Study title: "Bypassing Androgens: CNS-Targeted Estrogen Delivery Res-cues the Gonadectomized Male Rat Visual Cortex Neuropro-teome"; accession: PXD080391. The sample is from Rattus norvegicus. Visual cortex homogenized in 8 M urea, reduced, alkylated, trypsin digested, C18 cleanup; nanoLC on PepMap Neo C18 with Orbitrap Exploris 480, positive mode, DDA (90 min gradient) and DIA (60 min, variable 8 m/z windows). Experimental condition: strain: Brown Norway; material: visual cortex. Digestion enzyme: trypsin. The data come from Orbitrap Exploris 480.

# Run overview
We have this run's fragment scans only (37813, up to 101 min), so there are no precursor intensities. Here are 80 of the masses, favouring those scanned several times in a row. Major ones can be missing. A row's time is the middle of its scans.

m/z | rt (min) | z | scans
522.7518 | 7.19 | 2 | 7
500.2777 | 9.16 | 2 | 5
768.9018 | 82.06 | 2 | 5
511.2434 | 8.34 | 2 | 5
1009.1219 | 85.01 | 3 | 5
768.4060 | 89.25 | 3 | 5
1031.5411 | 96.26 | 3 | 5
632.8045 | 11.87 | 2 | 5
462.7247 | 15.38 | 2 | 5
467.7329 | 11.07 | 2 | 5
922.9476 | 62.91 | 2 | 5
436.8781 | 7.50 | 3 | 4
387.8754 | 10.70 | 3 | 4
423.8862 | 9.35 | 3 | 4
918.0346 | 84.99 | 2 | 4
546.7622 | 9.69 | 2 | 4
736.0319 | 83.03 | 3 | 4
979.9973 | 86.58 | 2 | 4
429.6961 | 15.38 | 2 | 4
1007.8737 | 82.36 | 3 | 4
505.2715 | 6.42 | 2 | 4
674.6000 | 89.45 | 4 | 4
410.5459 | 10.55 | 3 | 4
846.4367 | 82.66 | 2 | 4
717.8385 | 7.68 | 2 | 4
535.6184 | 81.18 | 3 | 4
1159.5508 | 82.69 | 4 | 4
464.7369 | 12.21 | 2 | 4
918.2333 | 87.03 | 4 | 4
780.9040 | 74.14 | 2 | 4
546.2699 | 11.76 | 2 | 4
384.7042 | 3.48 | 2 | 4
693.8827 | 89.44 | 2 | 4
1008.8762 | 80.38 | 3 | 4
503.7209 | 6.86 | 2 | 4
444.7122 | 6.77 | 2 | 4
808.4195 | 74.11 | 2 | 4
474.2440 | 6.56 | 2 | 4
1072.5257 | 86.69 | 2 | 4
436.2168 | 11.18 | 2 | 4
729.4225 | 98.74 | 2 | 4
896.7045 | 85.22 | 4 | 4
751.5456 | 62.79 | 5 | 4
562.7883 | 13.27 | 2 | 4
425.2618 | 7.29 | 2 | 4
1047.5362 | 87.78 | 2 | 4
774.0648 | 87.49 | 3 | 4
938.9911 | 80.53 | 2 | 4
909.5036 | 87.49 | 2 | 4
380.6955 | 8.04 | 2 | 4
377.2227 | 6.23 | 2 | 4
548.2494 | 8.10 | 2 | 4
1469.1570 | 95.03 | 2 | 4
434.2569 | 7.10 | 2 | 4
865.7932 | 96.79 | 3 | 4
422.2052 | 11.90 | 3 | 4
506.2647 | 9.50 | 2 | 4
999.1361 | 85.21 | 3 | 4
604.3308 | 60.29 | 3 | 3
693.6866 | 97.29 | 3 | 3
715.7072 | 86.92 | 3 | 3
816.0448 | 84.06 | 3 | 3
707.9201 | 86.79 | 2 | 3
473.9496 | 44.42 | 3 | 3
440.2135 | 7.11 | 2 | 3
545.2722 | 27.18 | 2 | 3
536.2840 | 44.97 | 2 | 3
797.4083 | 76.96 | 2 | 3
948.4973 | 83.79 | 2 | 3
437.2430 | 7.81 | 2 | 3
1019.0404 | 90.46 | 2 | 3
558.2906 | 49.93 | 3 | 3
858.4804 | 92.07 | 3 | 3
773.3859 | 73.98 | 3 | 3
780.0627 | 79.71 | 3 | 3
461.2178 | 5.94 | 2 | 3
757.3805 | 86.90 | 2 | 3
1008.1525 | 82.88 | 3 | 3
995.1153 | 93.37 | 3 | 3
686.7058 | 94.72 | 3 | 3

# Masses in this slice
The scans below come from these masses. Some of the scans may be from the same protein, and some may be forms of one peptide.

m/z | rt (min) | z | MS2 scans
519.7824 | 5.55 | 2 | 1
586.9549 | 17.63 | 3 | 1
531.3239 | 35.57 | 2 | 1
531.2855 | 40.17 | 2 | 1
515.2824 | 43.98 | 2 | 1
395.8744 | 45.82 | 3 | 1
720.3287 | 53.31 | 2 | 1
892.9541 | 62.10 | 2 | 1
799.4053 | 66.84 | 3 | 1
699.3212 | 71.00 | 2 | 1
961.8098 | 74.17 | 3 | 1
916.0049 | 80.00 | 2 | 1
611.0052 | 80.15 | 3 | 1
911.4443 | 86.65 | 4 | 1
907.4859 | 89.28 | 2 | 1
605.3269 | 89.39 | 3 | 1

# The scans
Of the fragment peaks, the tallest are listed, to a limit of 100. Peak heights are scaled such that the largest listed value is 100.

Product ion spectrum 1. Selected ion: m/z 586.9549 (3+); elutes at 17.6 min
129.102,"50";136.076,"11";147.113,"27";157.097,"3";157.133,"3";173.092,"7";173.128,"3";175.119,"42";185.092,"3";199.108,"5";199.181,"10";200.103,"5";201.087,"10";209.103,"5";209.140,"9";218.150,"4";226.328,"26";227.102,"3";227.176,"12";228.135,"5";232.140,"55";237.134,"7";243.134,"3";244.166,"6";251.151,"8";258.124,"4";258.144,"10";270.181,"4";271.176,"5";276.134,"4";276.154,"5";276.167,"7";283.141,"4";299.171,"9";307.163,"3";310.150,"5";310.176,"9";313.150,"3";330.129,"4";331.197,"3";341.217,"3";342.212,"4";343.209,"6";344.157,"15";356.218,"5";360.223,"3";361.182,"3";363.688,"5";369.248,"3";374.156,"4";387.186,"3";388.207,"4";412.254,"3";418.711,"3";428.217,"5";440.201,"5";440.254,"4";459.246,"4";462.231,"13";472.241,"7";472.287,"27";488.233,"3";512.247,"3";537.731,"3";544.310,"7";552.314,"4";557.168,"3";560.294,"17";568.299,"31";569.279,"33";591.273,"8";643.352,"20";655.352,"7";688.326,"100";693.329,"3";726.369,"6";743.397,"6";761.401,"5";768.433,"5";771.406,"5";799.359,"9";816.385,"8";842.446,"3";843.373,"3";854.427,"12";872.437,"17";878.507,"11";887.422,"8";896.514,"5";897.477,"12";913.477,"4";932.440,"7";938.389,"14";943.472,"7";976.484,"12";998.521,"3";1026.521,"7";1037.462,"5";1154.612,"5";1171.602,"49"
Putative IDs:
1. IHHATPSQAQPEGETR - 99%
From: Coiled-coil domain containing 92 (Ccdc92, D3ZBX9)
Labelled peaks: y(1)+ = 175.119 | b(2)+ = 251.151 | y(2)+ = 276.167 | HAT internal = 310.150 | PSQ internal = 313.150 | b(7)-H2O++ = 363.688 | b(3)+ = 388.207 | b(4)+ = 459.246 | y(4)+ = 462.231 | b(9)++ = 472.241 | PSQAQ internal = 512.247 | b(5)+ = 560.294 | y(5)+ = 591.273 | y(6)+ = 688.326 | b(7)-H2O+ = 726.369 | y(7)-NH3+ = 799.359 | y(7)+ = 816.385 | b(8)-H2O+ = 854.427 | b(8)+ = 872.437 | y(8)+ = 887.422 | b(9)+ = 943.472

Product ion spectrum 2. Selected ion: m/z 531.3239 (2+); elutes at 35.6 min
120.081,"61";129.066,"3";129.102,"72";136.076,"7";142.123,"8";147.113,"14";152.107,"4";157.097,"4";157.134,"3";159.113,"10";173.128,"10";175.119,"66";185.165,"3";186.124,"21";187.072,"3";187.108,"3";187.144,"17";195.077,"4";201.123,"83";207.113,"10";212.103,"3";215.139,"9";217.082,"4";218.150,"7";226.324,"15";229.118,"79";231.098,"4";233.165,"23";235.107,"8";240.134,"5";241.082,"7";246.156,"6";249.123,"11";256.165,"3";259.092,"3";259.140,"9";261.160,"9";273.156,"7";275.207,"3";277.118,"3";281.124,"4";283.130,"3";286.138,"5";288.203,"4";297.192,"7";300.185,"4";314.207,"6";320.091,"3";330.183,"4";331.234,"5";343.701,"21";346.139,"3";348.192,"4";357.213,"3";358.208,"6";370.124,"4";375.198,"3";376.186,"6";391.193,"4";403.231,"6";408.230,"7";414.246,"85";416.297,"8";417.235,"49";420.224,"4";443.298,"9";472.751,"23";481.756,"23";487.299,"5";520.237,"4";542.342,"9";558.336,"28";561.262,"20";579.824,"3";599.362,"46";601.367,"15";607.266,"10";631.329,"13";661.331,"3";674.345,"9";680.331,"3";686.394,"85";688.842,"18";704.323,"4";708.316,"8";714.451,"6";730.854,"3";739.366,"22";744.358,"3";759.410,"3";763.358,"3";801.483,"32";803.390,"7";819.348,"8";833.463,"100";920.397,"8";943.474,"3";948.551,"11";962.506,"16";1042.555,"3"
Putative IDs:
1. IFSIASPAKK - 90%
From: Endoribonuclease LACTB2 (Lactb2, Q561R9)
Labelled peaks: immonium F = 120.081 | y(1)-H2O+ = 129.102 | y(1)+ = 147.113 | a(2)+ = 233.165 | b(2)+ = 261.160 | y(2)+ = 275.207 | b(3)-H2O+ = 330.183 | b(3)+ = 348.192 | y(4)+ = 443.298 | y(6)+ = 601.367 | y(7)+ = 714.451 | y(8)+ = 801.483 | y(9)+ = 948.551

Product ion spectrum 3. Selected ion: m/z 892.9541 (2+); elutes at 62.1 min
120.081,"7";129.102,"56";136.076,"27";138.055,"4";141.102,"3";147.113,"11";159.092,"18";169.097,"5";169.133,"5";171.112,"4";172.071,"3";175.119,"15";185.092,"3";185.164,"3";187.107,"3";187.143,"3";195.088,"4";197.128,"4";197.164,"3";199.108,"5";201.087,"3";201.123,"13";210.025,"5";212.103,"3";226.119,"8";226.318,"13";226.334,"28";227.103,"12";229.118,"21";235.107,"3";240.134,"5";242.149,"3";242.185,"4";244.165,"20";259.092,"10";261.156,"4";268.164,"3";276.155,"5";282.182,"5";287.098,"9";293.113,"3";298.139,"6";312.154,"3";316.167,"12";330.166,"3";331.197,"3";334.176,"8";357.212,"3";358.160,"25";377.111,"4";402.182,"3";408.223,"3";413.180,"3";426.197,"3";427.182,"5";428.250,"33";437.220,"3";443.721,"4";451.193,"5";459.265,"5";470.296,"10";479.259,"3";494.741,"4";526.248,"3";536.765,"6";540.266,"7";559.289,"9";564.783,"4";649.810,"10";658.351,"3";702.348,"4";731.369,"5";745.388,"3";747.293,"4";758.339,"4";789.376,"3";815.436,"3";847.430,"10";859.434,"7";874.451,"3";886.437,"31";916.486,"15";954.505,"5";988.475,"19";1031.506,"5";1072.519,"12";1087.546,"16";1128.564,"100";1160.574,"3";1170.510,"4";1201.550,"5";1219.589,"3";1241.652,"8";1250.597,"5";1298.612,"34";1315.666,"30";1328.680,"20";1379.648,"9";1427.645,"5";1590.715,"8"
Putative IDs:
1. VEEVSLPDTINEGQVR - 99%
From: Prostaglandin reductase 2 (Ptgr2, Q5BK81)
Labelled peaks: y(1)+ = 175.119 | a(2)+ = 201.123 | b(2)+ = 229.118 | a(3)+ = 330.166 | b(3)+ = 358.160 | y(4)+ = 459.265 | b(5)-H2O+ = 526.248 | y(10)++ = 564.783 | y(6)+ = 702.348 | y(7)+ = 815.436 | y(8)+ = 916.486 | y(9)+ = 1031.506 | y(10)+ = 1128.564 | y(11)+ = 1241.652 | y(12)+ = 1328.680
Further peaks fit a co-eluting peptide: KLSEC(+57.02)LQEVYEPEWPGRDEANK (3+, m/z 893.09): y(1)+ = 147.113 | b(2)+ = 242.185 | y(2)+ = 261.156 | b(6)+ = 731.369 | b(7)+ = 859.434 | y(8)+ = 886.437 | b(8)+ = 988.475 | y(9)+ = 1072.519 | b(9)+ = 1087.546 | y(10)+ = 1201.550 | y(11)+ = 1298.612 | b(11)+ = 1379.648 | y(12)+ = 1427.645 | y(13)+ = 1590.715

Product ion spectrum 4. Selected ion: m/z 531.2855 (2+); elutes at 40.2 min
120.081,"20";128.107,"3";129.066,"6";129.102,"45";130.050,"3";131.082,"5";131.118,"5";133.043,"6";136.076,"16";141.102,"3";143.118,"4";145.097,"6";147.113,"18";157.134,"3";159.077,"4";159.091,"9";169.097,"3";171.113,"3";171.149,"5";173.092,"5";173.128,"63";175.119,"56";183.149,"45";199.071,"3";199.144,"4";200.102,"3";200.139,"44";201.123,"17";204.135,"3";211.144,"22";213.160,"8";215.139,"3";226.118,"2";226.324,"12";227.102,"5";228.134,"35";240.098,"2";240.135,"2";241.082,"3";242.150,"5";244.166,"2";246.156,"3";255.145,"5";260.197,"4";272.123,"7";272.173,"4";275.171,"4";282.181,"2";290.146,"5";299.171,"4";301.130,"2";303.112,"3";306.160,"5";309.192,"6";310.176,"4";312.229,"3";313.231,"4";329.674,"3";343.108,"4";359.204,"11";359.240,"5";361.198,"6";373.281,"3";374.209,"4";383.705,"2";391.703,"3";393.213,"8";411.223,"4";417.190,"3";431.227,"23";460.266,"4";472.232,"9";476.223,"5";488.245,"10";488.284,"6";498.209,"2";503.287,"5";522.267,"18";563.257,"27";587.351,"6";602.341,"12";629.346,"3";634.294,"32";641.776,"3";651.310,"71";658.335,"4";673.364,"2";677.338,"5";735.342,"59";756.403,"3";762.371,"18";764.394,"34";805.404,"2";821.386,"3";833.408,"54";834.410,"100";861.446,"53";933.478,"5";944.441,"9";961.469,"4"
Putative IDs:
1. TVPIYESPR - 50%
2. TVPLYESPR - 50%
From: DNA damage-binding protein 1 (Ddb1, Q9ESW0)
Labelled peaks for the first candidate: immonium Y = 136.076 | a(2)+ = 173.128 | y(1)+ = 175.119 | b(2)+ = 201.123 | y(2)-NH3+ = 255.145 | y(2)+ = 272.173 | y(3)+ = 359.204 | PIY internal = 374.209 | y(7)++ = 431.227 | y(4)+ = 488.245 | y(5)+ = 651.310 | y(6)+ = 764.394 | y(7)+ = 861.446
Further peaks fit a co-eluting peptide: VQAC(+57.02)AAVWR (2+, m/z 530.77): b(2)+ = 228.134 | b(3)+ = 299.171 | y(2)+ = 361.198 | y(3)+ = 460.266 | y(5)+ = 602.341 | y(6)+ = 762.371 | y(7)+ = 833.408 | y(8)+ = 961.469

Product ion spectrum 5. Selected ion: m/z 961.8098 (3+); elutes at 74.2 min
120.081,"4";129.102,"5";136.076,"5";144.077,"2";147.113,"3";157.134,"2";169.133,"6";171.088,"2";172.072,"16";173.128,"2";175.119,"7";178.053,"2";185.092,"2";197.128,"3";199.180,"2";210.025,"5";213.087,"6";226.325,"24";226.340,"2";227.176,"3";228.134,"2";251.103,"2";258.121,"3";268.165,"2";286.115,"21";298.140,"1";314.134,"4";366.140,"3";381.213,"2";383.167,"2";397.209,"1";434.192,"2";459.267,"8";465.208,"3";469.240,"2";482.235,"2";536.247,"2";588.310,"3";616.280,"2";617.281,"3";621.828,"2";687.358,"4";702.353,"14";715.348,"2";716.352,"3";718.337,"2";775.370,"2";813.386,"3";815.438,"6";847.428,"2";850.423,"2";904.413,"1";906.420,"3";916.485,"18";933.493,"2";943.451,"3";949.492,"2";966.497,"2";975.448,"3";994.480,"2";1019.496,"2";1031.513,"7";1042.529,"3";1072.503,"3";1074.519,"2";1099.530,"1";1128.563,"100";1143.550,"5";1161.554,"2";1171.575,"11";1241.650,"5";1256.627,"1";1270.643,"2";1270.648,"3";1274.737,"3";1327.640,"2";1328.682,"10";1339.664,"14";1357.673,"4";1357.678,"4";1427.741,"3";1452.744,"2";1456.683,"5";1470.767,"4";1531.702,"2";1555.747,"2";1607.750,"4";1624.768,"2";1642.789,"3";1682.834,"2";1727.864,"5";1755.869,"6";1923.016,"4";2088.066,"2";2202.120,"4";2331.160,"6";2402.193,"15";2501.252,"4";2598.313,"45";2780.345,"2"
Relative to scan 3, this peptide measures about 1098.51 Da heavier. Recurring here: that scan's y(4)+, y(6)+, y(7)+, y(8)+, y(9)+, y(10)+, y(11)+ and y(12)+. Moved by the same mass: scan 3's b(2)+ to 1327.640 (b(12)+ here), b(3)+ to 1456.683 (b(13)+ here).
Putative IDs:
1. NGNPVAENFRVEEVSLPDTINEGQVR - 99%
From: Prostaglandin reductase 2 (Ptgr2, Q5BK81)
Labelled peaks: immonium F = 120.081 | a(2)+ = 144.077 | PV-CO internal = 169.133 | b(2)+ = 172.072 | y(1)+ = 175.119 | PD-CO internal = 185.092 | PV internal = 197.128 | PD internal = 213.087 | IN internal = 228.134 | a(3)+ = 258.121 | PVA internal = 268.165 | b(3)+ = 286.115 | PDT internal = 314.134 | b(4)-NH3+ = 366.140 | b(4)+ = 383.167 | PVAE internal = 397.209 | y(4)+ = 459.267 | b(5)-NH3+ = 465.208 | b(5)+ = 482.235 | b(6)-NH3+ = 536.247 | y(5)+ = 588.310 | y(6)+ = 702.353 | b(15)-NH3++ = 813.386 | y(7)+ = 815.438 | y(8)+ = 916.485 | y(9)+ = 1031.513 | b(10)+ = 1099.530 | y(10)+ = 1128.563 | y(11)+ = 1241.650 | b(12)+ = 1327.640 | y(12)+ = 1328.682 | y(13)+ = 1427.741 | b(13)+ = 1456.683 | b(14)+ = 1555.747 | b(15)-H2O+ = 1624.768 | b(15)+ = 1642.789 | a(16)+ = 1727.864 | b(16)+ = 1755.869 | y(18)+ = 2088.066 | y(19)+ = 2202.120 | y(20)+ = 2331.160 | y(21)+ = 2402.193 | y(22)+ = 2501.252 | y(23)+ = 2598.313

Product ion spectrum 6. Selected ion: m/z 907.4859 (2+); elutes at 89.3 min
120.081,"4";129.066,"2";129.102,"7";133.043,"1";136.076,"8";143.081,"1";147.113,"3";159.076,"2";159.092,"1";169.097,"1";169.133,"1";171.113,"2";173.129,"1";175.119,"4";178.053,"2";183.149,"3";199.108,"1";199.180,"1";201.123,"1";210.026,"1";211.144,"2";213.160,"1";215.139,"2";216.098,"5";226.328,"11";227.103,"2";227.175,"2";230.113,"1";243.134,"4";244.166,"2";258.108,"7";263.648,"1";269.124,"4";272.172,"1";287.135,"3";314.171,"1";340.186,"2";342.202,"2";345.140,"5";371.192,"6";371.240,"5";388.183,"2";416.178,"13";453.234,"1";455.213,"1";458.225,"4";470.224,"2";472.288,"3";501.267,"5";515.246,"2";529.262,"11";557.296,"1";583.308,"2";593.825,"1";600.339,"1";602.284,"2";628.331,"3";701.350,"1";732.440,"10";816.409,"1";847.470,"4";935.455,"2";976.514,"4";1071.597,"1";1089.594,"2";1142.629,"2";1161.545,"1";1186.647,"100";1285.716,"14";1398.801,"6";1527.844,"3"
Putative IDs:
1. ASQELVPIEDFITPVR - 99%
From: Large ribosomal subunit protein mL40 (Mrpl40, P83565)
Labelled peaks: immonium F = 120.081 | b(2)+ = 159.076 | TP-CO internal = 171.113 | y(1)+ = 175.119 | PI-CO internal = 183.149 | TP internal = 199.108 | PI internal = 211.144 | LV internal = 213.160 | IT internal = 215.139 | SQ internal = 216.098 | QE-CO internal = 230.113 | EL internal = 243.134 | QE internal = 258.108 | b(3)-H2O+ = 269.124 | b(3)+ = 287.135 | PIE internal = 340.186 | ELV internal = 342.202 | SQE internal = 345.140 | QEL internal = 371.192 | y(3)+ = 371.240 | a(4)+ = 388.183 | b(4)+ = 416.178 | PIED internal = 455.213 | SQEL internal = 458.225 | y(4)+ = 472.288 | a(5)+ = 501.267 | b(5)+ = 529.262 | y(10)++ = 593.825 | a(6)+ = 600.339 | PIEDF internal = 602.284 | b(6)+ = 628.331 | y(6)+ = 732.440 | y(7)+ = 847.470 | y(8)+ = 976.514 | y(9)+ = 1089.594 | y(10)+ = 1186.647 | y(11)+ = 1285.716 | y(12)+ = 1398.801 | y(13)+ = 1527.844

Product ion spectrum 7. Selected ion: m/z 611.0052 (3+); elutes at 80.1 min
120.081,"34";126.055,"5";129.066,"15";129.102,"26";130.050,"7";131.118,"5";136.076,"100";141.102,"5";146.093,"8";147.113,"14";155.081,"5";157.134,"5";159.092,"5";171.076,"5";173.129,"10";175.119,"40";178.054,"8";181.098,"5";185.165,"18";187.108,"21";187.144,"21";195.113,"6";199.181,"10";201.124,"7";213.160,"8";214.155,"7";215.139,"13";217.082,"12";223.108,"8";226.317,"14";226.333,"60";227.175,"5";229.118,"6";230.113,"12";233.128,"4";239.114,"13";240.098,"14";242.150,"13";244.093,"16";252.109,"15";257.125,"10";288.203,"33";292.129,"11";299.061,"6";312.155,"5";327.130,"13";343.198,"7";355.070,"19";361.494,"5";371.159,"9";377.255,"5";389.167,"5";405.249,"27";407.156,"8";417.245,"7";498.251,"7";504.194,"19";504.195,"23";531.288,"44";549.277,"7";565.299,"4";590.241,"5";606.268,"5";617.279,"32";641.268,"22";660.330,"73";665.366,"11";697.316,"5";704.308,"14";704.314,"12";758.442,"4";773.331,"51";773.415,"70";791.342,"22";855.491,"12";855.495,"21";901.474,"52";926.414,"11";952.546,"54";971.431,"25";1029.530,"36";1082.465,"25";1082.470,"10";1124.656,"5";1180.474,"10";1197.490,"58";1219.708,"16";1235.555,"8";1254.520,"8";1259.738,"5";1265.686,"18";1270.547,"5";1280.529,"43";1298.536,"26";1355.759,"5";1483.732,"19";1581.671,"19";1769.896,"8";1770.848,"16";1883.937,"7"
Putative IDs:
1. DVPYPPPLPPAVEAIQK - 90%
From: Prostaglandin reductase 2 (Ptgr2, Q5BK81)
Labelled peaks: y(1)-H2O+ = 129.102 | immonium Y = 136.076 | y(1)+ = 147.113 | a(2)+ = 187.108 | b(3)+ = 312.155 | y(7)+ = 758.442 | y(8)+ = 855.495 | y(9)+ = 952.546 | y(12)+ = 1259.738
Further peaks fit a co-eluting peptide: HNHDLSSYQDTIQQLENELR (4+, m/z 610.79): y(1)+ = 175.119 | b(2)+ = 252.109 | y(2)+ = 288.203 | b(3)+ = 389.167 | y(3)+ = 417.245 | b(4)+ = 504.195 | y(4)+ = 531.288 | b(5)+ = 617.279 | y(5)+ = 660.330 | b(6)+ = 704.314 | y(6)+ = 773.415 | b(7)+ = 791.342 | y(7)+ = 901.474 | y(8)+ = 1029.530 | b(9)+ = 1082.465 | b(10)+ = 1197.490 | b(11)+ = 1298.536

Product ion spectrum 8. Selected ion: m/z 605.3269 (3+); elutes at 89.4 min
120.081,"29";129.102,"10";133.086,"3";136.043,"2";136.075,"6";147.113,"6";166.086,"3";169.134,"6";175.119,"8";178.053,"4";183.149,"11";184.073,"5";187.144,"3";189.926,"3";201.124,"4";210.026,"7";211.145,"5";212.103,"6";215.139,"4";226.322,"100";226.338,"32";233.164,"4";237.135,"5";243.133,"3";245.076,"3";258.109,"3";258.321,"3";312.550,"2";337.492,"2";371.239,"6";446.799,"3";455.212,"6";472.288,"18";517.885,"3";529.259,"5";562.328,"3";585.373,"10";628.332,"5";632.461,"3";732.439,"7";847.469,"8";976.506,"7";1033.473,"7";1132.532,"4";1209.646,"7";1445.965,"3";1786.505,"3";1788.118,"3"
The same neutral mass as scan 6, at another charge and at about the same time. Shared peaks include that scan's b(5)+, b(6)+, y(1)+, y(3)+, y(4)+, y(6)+, y(7)+ and y(8)+.
Putative IDs:
1. ASQELVPIEDFITPVR - 99%
From: Large ribosomal subunit protein mL40 (Mrpl40, P83565)
Labelled peaks: immonium F = 120.081 | y(1)+ = 175.119 | y(3)+ = 371.239 | PIED internal = 455.212 | y(4)+ = 472.288 | b(5)+ = 529.259 | y(5)+ = 585.373 | b(6)+ = 628.332 | y(6)+ = 732.439 | y(7)+ = 847.469 | y(8)+ = 976.506

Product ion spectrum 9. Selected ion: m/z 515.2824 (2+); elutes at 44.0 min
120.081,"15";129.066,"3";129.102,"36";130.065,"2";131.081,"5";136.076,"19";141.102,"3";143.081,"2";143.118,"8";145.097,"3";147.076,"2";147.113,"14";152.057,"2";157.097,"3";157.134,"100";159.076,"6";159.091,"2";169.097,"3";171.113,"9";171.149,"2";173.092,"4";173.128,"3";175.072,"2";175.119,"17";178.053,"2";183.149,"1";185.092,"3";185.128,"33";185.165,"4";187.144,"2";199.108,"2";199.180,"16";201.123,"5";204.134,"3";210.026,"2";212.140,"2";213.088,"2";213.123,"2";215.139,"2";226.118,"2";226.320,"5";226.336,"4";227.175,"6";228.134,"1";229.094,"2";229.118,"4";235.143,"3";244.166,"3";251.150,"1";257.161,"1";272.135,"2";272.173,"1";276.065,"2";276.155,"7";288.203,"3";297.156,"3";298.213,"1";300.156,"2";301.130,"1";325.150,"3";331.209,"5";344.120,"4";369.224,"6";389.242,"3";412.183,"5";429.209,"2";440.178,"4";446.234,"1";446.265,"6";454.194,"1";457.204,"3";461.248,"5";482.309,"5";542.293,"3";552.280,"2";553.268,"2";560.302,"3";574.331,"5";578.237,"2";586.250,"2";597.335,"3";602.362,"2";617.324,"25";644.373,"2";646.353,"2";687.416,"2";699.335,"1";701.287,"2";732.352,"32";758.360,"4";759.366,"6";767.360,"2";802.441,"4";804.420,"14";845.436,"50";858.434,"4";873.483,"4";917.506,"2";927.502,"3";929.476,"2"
Putative IDs:
1. AILDGNGLEK - 99%
From: Prostaglandin reductase 2 (Ptgr2, Q5BK81)
Labelled peaks: y(1)-H2O+ = 129.102 | GL-CO internal = 143.118 | y(1)+ = 147.113 | a(2)+ = 157.134 | GL internal = 171.113 | b(2)+ = 185.128 | IL-CO internal = 199.180 | LD-CO internal = 201.123 | IL internal = 227.175 | GNG internal = 229.094 | LD internal = 229.118 | y(2)+ = 276.155 | b(3)+ = 298.213 | GLE internal = 300.156 | DGNG internal = 344.120 | y(3)+ = 389.242 | y(4)+ = 446.265 | y(5)-H2O+ = 542.293 | y(5)+ = 560.302 | y(6)+ = 617.324 | y(7)+ = 732.352 | y(8)+ = 845.436
Further peaks fit a co-eluting peptide: SAADLISQAR (2+, m/z 516.28): b(2)+ = 159.076 | y(1)+ = 175.119 | y(4)+ = 461.248 | y(5)+ = 574.331 | y(6)+ = 687.416 | y(7)+ = 802.441 | y(8)+ = 873.483

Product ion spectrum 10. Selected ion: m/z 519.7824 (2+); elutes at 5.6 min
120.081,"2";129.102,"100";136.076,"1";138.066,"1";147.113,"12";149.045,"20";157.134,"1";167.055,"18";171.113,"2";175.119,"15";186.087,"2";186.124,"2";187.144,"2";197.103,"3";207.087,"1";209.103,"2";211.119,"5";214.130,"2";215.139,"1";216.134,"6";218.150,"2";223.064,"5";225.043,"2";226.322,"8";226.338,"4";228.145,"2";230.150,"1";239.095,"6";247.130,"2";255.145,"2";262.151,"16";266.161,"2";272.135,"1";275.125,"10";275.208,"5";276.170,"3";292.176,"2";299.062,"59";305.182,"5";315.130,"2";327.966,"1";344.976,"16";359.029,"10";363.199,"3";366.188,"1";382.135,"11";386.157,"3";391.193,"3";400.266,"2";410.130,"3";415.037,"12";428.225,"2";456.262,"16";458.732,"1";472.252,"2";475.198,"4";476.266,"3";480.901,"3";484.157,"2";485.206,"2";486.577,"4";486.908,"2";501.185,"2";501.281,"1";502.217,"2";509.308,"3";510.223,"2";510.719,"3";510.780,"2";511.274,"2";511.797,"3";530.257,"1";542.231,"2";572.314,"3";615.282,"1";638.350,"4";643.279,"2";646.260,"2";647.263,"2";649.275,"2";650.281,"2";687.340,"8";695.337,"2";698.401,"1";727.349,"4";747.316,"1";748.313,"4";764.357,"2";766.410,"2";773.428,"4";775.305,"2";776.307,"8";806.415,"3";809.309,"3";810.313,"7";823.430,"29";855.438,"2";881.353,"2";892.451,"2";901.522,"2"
Putative IDs:
1. SKGQESFKK - 90%
From: Nucleophosmin (Npm1, P13084)
Labelled peaks: immonium F = 120.081 | y(1)-H2O+ = 129.102 | y(1)+ = 147.113 | b(2)+ = 216.134 | b(3)-H2O+ = 255.145 | y(2)+ = 275.208 | y(8)++ = 476.266 | y(4)+ = 509.308 | prec-H2O++ = 510.780 | prec-NH3++ = 511.274 | b(5)+ = 530.257 | y(5)+ = 638.350 | b(7)+ = 764.357 | y(6)+ = 766.410 | y(7)+ = 823.430 | b(8)+ = 892.451
Further peaks fit a co-eluting peptide: ARC(+57.02)EEESR (2+, m/z 518.73): y(1)+ = 175.119 | b(2)+ = 228.145 | y(2)+ = 262.151 | y(3)+ = 391.193 | b(5)+ = 646.260 | y(5)+ = 649.275 | b(6)+ = 775.305 | y(6)+ = 809.309

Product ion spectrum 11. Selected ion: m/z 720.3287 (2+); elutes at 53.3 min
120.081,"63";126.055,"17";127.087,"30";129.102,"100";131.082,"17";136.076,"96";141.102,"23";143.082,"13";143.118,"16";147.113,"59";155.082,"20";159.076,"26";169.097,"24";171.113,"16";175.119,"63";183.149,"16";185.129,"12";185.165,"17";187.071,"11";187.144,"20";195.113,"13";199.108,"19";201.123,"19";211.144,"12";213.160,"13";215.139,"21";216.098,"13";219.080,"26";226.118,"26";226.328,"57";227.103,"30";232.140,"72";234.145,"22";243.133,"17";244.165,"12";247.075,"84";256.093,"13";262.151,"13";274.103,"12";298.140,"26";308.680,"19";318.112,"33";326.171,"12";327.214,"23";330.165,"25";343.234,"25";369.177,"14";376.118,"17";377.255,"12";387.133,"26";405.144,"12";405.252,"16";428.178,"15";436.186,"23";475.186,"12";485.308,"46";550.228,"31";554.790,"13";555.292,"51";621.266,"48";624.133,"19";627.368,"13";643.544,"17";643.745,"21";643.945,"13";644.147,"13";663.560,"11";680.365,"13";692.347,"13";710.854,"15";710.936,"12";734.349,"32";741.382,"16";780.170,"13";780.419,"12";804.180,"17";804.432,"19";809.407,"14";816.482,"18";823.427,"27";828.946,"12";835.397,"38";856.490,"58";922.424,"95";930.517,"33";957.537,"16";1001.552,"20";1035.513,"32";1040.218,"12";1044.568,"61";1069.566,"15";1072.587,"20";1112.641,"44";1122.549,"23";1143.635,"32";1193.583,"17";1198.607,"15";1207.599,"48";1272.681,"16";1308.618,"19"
Putative IDs:
1. MDASLSTLANC(+57.02)EK - 99%
From: Dynein axonemal light chain 1 (Dnal1, A0A096MJZ0)
Labelled peaks: y(1)-H2O+ = 129.102 | y(1)+ = 147.113 | a(2)+ = 219.080 | b(2)+ = 247.075 | DAS-H2O internal = 256.093 | DAS internal = 274.103 | b(3)+ = 318.112 | b(4)-H2O+ = 387.133 | b(4)+ = 405.144 | y(3)+ = 436.186 | y(4)+ = 550.228 | y(5)+ = 621.266 | y(6)+ = 734.349 | y(7)+ = 835.397 | y(8)+ = 922.424 | y(9)+ = 1035.513 | y(10)+ = 1122.549 | y(11)+ = 1193.583 | y(12)+ = 1308.618

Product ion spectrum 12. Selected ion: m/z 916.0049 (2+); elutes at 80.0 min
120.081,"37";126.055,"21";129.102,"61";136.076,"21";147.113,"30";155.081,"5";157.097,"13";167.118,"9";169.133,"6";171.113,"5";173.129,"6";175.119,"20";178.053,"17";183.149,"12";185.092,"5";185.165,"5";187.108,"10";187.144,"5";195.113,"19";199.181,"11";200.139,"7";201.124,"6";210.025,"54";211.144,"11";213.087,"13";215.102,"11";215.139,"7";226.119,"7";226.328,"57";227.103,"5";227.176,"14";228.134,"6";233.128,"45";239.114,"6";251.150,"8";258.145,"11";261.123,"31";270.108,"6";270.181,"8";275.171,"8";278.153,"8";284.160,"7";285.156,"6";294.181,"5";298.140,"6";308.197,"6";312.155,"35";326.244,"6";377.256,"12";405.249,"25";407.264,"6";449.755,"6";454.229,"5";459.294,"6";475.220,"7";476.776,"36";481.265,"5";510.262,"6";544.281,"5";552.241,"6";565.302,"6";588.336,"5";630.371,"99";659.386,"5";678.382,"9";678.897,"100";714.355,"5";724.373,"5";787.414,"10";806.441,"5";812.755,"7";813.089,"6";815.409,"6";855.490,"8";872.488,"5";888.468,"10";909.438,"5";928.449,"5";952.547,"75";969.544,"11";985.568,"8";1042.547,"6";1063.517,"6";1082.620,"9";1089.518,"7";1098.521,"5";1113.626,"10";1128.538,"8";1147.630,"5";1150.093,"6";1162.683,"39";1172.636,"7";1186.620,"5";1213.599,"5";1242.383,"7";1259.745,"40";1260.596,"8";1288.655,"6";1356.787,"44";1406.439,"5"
Same neutral mass as scan 7, at another charge and at about the same time. Shared peaks include that scan's b(3)+, y(1)+, y(8)+, y(9)+ and y(12)+.
Putative IDs:
1. DVPYPPPLPPAVEAIQK - 99%
From: Prostaglandin reductase 2 (Ptgr2, Q5BK81)
Labelled peaks: y(1)-H2O+ = 129.102 | immonium Y = 136.076 | y(1)+ = 147.113 | PP-CO internal = 167.118 | AV internal = 171.113 | PL-CO internal = 183.149 | a(2)+ = 187.108 | PP internal = 195.113 | PL internal = 211.144 | b(2)+ = 215.102 | PY-CO internal = 233.128 | y(2)-NH3+ = 258.145 | PY internal = 261.123 | y(2)+ = 275.171 | a(3)+ = 284.160 | PPL internal = 308.197 | b(3)+ = 312.155 | PPPL internal = 405.249 | y(4)+ = 459.294 | b(4)+ = 475.220 | y(9)++ = 476.776 | PPAVEA internal = 565.302 | y(5)+ = 588.336 | y(12)++ = 630.371 | y(13)++ = 678.897 | y(8)+ = 855.490 | y(9)+ = 952.547 | y(11)+ = 1162.683 | y(12)+ = 1259.745 | y(13)+ = 1356.787

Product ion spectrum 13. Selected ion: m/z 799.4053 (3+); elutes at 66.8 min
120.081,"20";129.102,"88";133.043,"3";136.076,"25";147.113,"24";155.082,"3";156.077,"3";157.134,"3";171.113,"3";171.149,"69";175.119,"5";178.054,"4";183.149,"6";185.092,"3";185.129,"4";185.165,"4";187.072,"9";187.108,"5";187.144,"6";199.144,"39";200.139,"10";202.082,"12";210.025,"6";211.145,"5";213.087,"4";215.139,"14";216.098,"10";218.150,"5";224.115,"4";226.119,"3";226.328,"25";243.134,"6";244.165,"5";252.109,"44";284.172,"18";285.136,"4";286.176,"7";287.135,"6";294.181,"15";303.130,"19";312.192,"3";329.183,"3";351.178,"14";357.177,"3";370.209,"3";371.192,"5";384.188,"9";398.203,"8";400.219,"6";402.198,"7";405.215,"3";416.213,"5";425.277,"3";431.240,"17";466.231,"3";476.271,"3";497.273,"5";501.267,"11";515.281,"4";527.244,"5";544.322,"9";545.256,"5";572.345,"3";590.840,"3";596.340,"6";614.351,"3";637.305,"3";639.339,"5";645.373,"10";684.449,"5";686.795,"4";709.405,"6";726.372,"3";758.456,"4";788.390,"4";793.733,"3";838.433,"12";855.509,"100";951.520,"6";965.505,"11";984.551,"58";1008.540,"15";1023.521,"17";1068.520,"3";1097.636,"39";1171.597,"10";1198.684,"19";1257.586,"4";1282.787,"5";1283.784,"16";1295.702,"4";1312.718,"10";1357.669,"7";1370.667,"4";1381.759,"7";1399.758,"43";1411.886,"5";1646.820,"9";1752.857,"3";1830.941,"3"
Putative IDs:
1. NHVSQAIYLLANRDESYQFK - 90%
From: Protein rogdi homolog (Rogdi, Q4V7D2)
Labelled peaks: immonium F = 120.081 | y(1)-H2O+ = 129.102 | immonium Y = 136.076 | y(1)+ = 147.113 | a(2)+ = 224.115 | b(2)+ = 252.109 | y(2)+ = 294.181 | b(3)+ = 351.178 | y(3)-NH3+ = 405.215 | b(6)+ = 637.305 | prec-NH3+++ = 793.733 | y(17)++ = 1023.521 | y(10)+ = 1257.586 | y(11)+ = 1370.667 | y(13)+ = 1646.820 | y(15)+ = 1830.941
Further peaks fit a co-eluting peptide: VVSNTIEPLTLFHK (2+, m/z 799.45): b(2)+ = 199.144 | y(2)+ = 284.172 | b(3)+ = 286.176 | b(4)+ = 400.219 | y(3)+ = 431.240 | b(5)+ = 501.267 | y(4)+ = 544.322 | b(6)+ = 614.351 | y(5)+ = 645.373 | y(6)+ = 758.456 | y(7)+ = 855.509 | y(8)+ = 984.551 | y(9)+ = 1097.636 | y(10)+ = 1198.684 | y(11)+ = 1312.718 | y(12)+ = 1399.758

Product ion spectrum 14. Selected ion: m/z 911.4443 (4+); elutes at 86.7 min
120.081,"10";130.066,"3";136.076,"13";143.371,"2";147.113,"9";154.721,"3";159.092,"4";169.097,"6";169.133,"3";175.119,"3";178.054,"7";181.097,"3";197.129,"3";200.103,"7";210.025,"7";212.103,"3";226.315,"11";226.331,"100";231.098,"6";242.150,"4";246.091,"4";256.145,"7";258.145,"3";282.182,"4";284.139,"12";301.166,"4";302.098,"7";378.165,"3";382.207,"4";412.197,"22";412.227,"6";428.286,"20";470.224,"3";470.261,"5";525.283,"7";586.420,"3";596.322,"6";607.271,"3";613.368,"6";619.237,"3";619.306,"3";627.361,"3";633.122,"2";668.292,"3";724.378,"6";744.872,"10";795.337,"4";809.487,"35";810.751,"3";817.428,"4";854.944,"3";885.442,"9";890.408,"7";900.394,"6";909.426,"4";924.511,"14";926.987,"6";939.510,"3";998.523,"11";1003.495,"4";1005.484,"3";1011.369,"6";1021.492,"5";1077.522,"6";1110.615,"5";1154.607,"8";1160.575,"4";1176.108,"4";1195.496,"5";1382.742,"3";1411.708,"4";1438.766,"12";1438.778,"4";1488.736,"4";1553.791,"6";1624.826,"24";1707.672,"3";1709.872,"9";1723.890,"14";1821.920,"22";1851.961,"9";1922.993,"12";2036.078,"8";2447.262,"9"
Putative IDs:
1. MNEETGADYLAPWQLAQVADGGGLGVIEESKHQK via the M+1 peak - 90%
From: Prostaglandin reductase 2 (Ptgr2, Q5BK81)
Labelled peaks: immonium Y = 136.076 | y(1)+ = 147.113 | immonium W = 159.092 | b(2)+ = 246.091 | y(2)-NH3+ = 258.145 | LAP internal = 282.182 | PWQ internal = 412.197 | y(3)+ = 412.227 | PWQL internal = 525.283 | PWQLA internal = 596.322 | y(5)+ = 627.361 | PWQLAQ internal = 724.378 | y(7)+ = 885.442 | y(8)+ = 998.523 | b(9)+ = 1011.369 | y(10)+ = 1154.607 | b(11)+ = 1195.496 | y(14)+ = 1438.766 | y(15)+ = 1553.791 | y(16)+ = 1624.826 | y(17)+ = 1723.890 | y(18)+ = 1851.961 | y(19)+ = 1922.993 | y(20)+ = 2036.078 | y(23)+ = 2447.262

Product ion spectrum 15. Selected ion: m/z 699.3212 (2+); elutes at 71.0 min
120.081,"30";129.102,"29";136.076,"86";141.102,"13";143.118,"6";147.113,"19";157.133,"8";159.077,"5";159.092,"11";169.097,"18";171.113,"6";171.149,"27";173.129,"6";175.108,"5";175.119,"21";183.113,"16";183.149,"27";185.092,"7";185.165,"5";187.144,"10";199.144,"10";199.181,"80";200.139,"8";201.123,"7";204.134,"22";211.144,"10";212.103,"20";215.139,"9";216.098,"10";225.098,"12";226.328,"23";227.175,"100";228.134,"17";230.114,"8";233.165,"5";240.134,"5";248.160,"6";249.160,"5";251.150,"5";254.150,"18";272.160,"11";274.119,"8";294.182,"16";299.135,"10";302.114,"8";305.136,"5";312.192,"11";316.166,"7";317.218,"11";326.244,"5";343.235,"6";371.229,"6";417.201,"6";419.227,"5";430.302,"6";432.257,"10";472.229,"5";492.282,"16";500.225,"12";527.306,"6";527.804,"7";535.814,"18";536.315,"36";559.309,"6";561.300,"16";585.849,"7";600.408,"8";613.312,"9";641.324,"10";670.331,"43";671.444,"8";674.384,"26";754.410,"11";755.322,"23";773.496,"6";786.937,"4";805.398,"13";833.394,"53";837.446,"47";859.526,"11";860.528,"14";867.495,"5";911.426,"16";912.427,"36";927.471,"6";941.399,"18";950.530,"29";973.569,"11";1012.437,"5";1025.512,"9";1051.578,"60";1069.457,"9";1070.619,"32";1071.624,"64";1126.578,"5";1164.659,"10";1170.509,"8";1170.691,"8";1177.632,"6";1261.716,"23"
Putative IDs:
1. LNTGAWGCCPFTK - 90%
From: Progranulin (Grn, P23785)
Labelled peaks: immonium F = 120.081 | y(1)-H2O+ = 129.102 | y(1)+ = 147.113 | immonium W = 159.092 | a(2)+ = 200.139 | b(2)+ = 228.134 | y(2)+ = 248.160 | y(4)+ = 492.282 | y(7)+ = 755.322 | y(8)+ = 941.399 | y(9)+ = 1012.437 | y(10)+ = 1069.457 | y(11)+ = 1170.509

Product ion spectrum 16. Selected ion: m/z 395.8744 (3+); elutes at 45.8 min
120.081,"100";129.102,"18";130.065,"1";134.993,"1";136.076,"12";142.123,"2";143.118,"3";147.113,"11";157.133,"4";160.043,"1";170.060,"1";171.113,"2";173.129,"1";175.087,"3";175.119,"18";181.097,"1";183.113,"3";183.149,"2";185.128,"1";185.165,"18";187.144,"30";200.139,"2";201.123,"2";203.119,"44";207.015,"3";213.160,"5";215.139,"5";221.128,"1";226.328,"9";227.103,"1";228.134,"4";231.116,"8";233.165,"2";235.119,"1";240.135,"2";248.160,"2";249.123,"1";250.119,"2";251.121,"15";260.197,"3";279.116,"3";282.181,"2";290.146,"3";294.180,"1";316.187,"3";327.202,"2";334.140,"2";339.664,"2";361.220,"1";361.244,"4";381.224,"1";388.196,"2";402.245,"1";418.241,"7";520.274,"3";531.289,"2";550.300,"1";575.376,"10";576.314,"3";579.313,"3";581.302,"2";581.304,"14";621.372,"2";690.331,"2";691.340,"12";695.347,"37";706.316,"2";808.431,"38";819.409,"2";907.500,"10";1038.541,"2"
Putative IDs:
1. FMVLNYKDR - 99%
From: Prostaglandin reductase 2 (Ptgr2, Q5BK81)
Labelled peaks: immonium F = 120.081 | immonium Y = 136.076 | y(1)+ = 175.119 | VL-CO internal = 185.165 | LN-CO internal = 200.139 | VL internal = 213.160 | LN internal = 228.134 | MV internal = 231.116 | a(2)+ = 251.121 | b(2)+ = 279.116 | y(2)+ = 290.146 | VLN internal = 327.202 | y(5)-NH3++ = 339.664 | y(3)+ = 418.241 | y(4)+ = 581.304 | y(5)+ = 695.347 | y(6)+ = 808.431 | y(7)+ = 907.500 | y(8)+ = 1038.541

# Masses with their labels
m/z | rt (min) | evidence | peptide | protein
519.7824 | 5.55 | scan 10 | SKGQESFKK | Npm1
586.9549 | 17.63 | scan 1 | IHHATPSQAQPEGETR | Ccdc92
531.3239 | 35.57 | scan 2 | IFSIASPAKK | Lactb2
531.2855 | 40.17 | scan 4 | TVPIYESPR (I or L uncertain) | Ddb1
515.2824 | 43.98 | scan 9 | AILDGNGLEK | Ptgr2
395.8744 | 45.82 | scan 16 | FMVLNYKDR | Ptgr2
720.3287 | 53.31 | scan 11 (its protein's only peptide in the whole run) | MDASLSTLANC(+57.02)EK | Dnal1 (rests on one peptide)
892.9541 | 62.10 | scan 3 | VEEVSLPDTINEGQVR | Ptgr2
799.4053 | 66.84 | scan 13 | NHVSQAIYLLANRDESYQFK | Rogdi
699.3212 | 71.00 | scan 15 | LNTGAWGCCPFTK | Grn
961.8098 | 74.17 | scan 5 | NGNPVAENFRVEEVSLPDTINEGQVR | Ptgr2
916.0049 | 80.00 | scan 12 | DVPYPPPLPPAVEAIQK | Ptgr2
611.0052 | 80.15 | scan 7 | DVPYPPPLPPAVEAIQK | Ptgr2
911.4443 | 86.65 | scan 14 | MNEETGADYLAPWQLAQVADGGGLGVIEESKHQK via the M+1 peak | Ptgr2
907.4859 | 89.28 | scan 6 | ASQELVPIEDFITPVR | Mrpl40
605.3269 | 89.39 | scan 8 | ASQELVPIEDFITPVR | Mrpl40

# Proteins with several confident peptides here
- Scans 3, 5, 7, 9, 12, 14 and 16: 6 peptides of Prostaglandin reductase 2 (Ptgr2, Q5BK81). These scans cover residues 15-40, 56-89, 107-116, 262-278 and 287-295 of its 351 residues.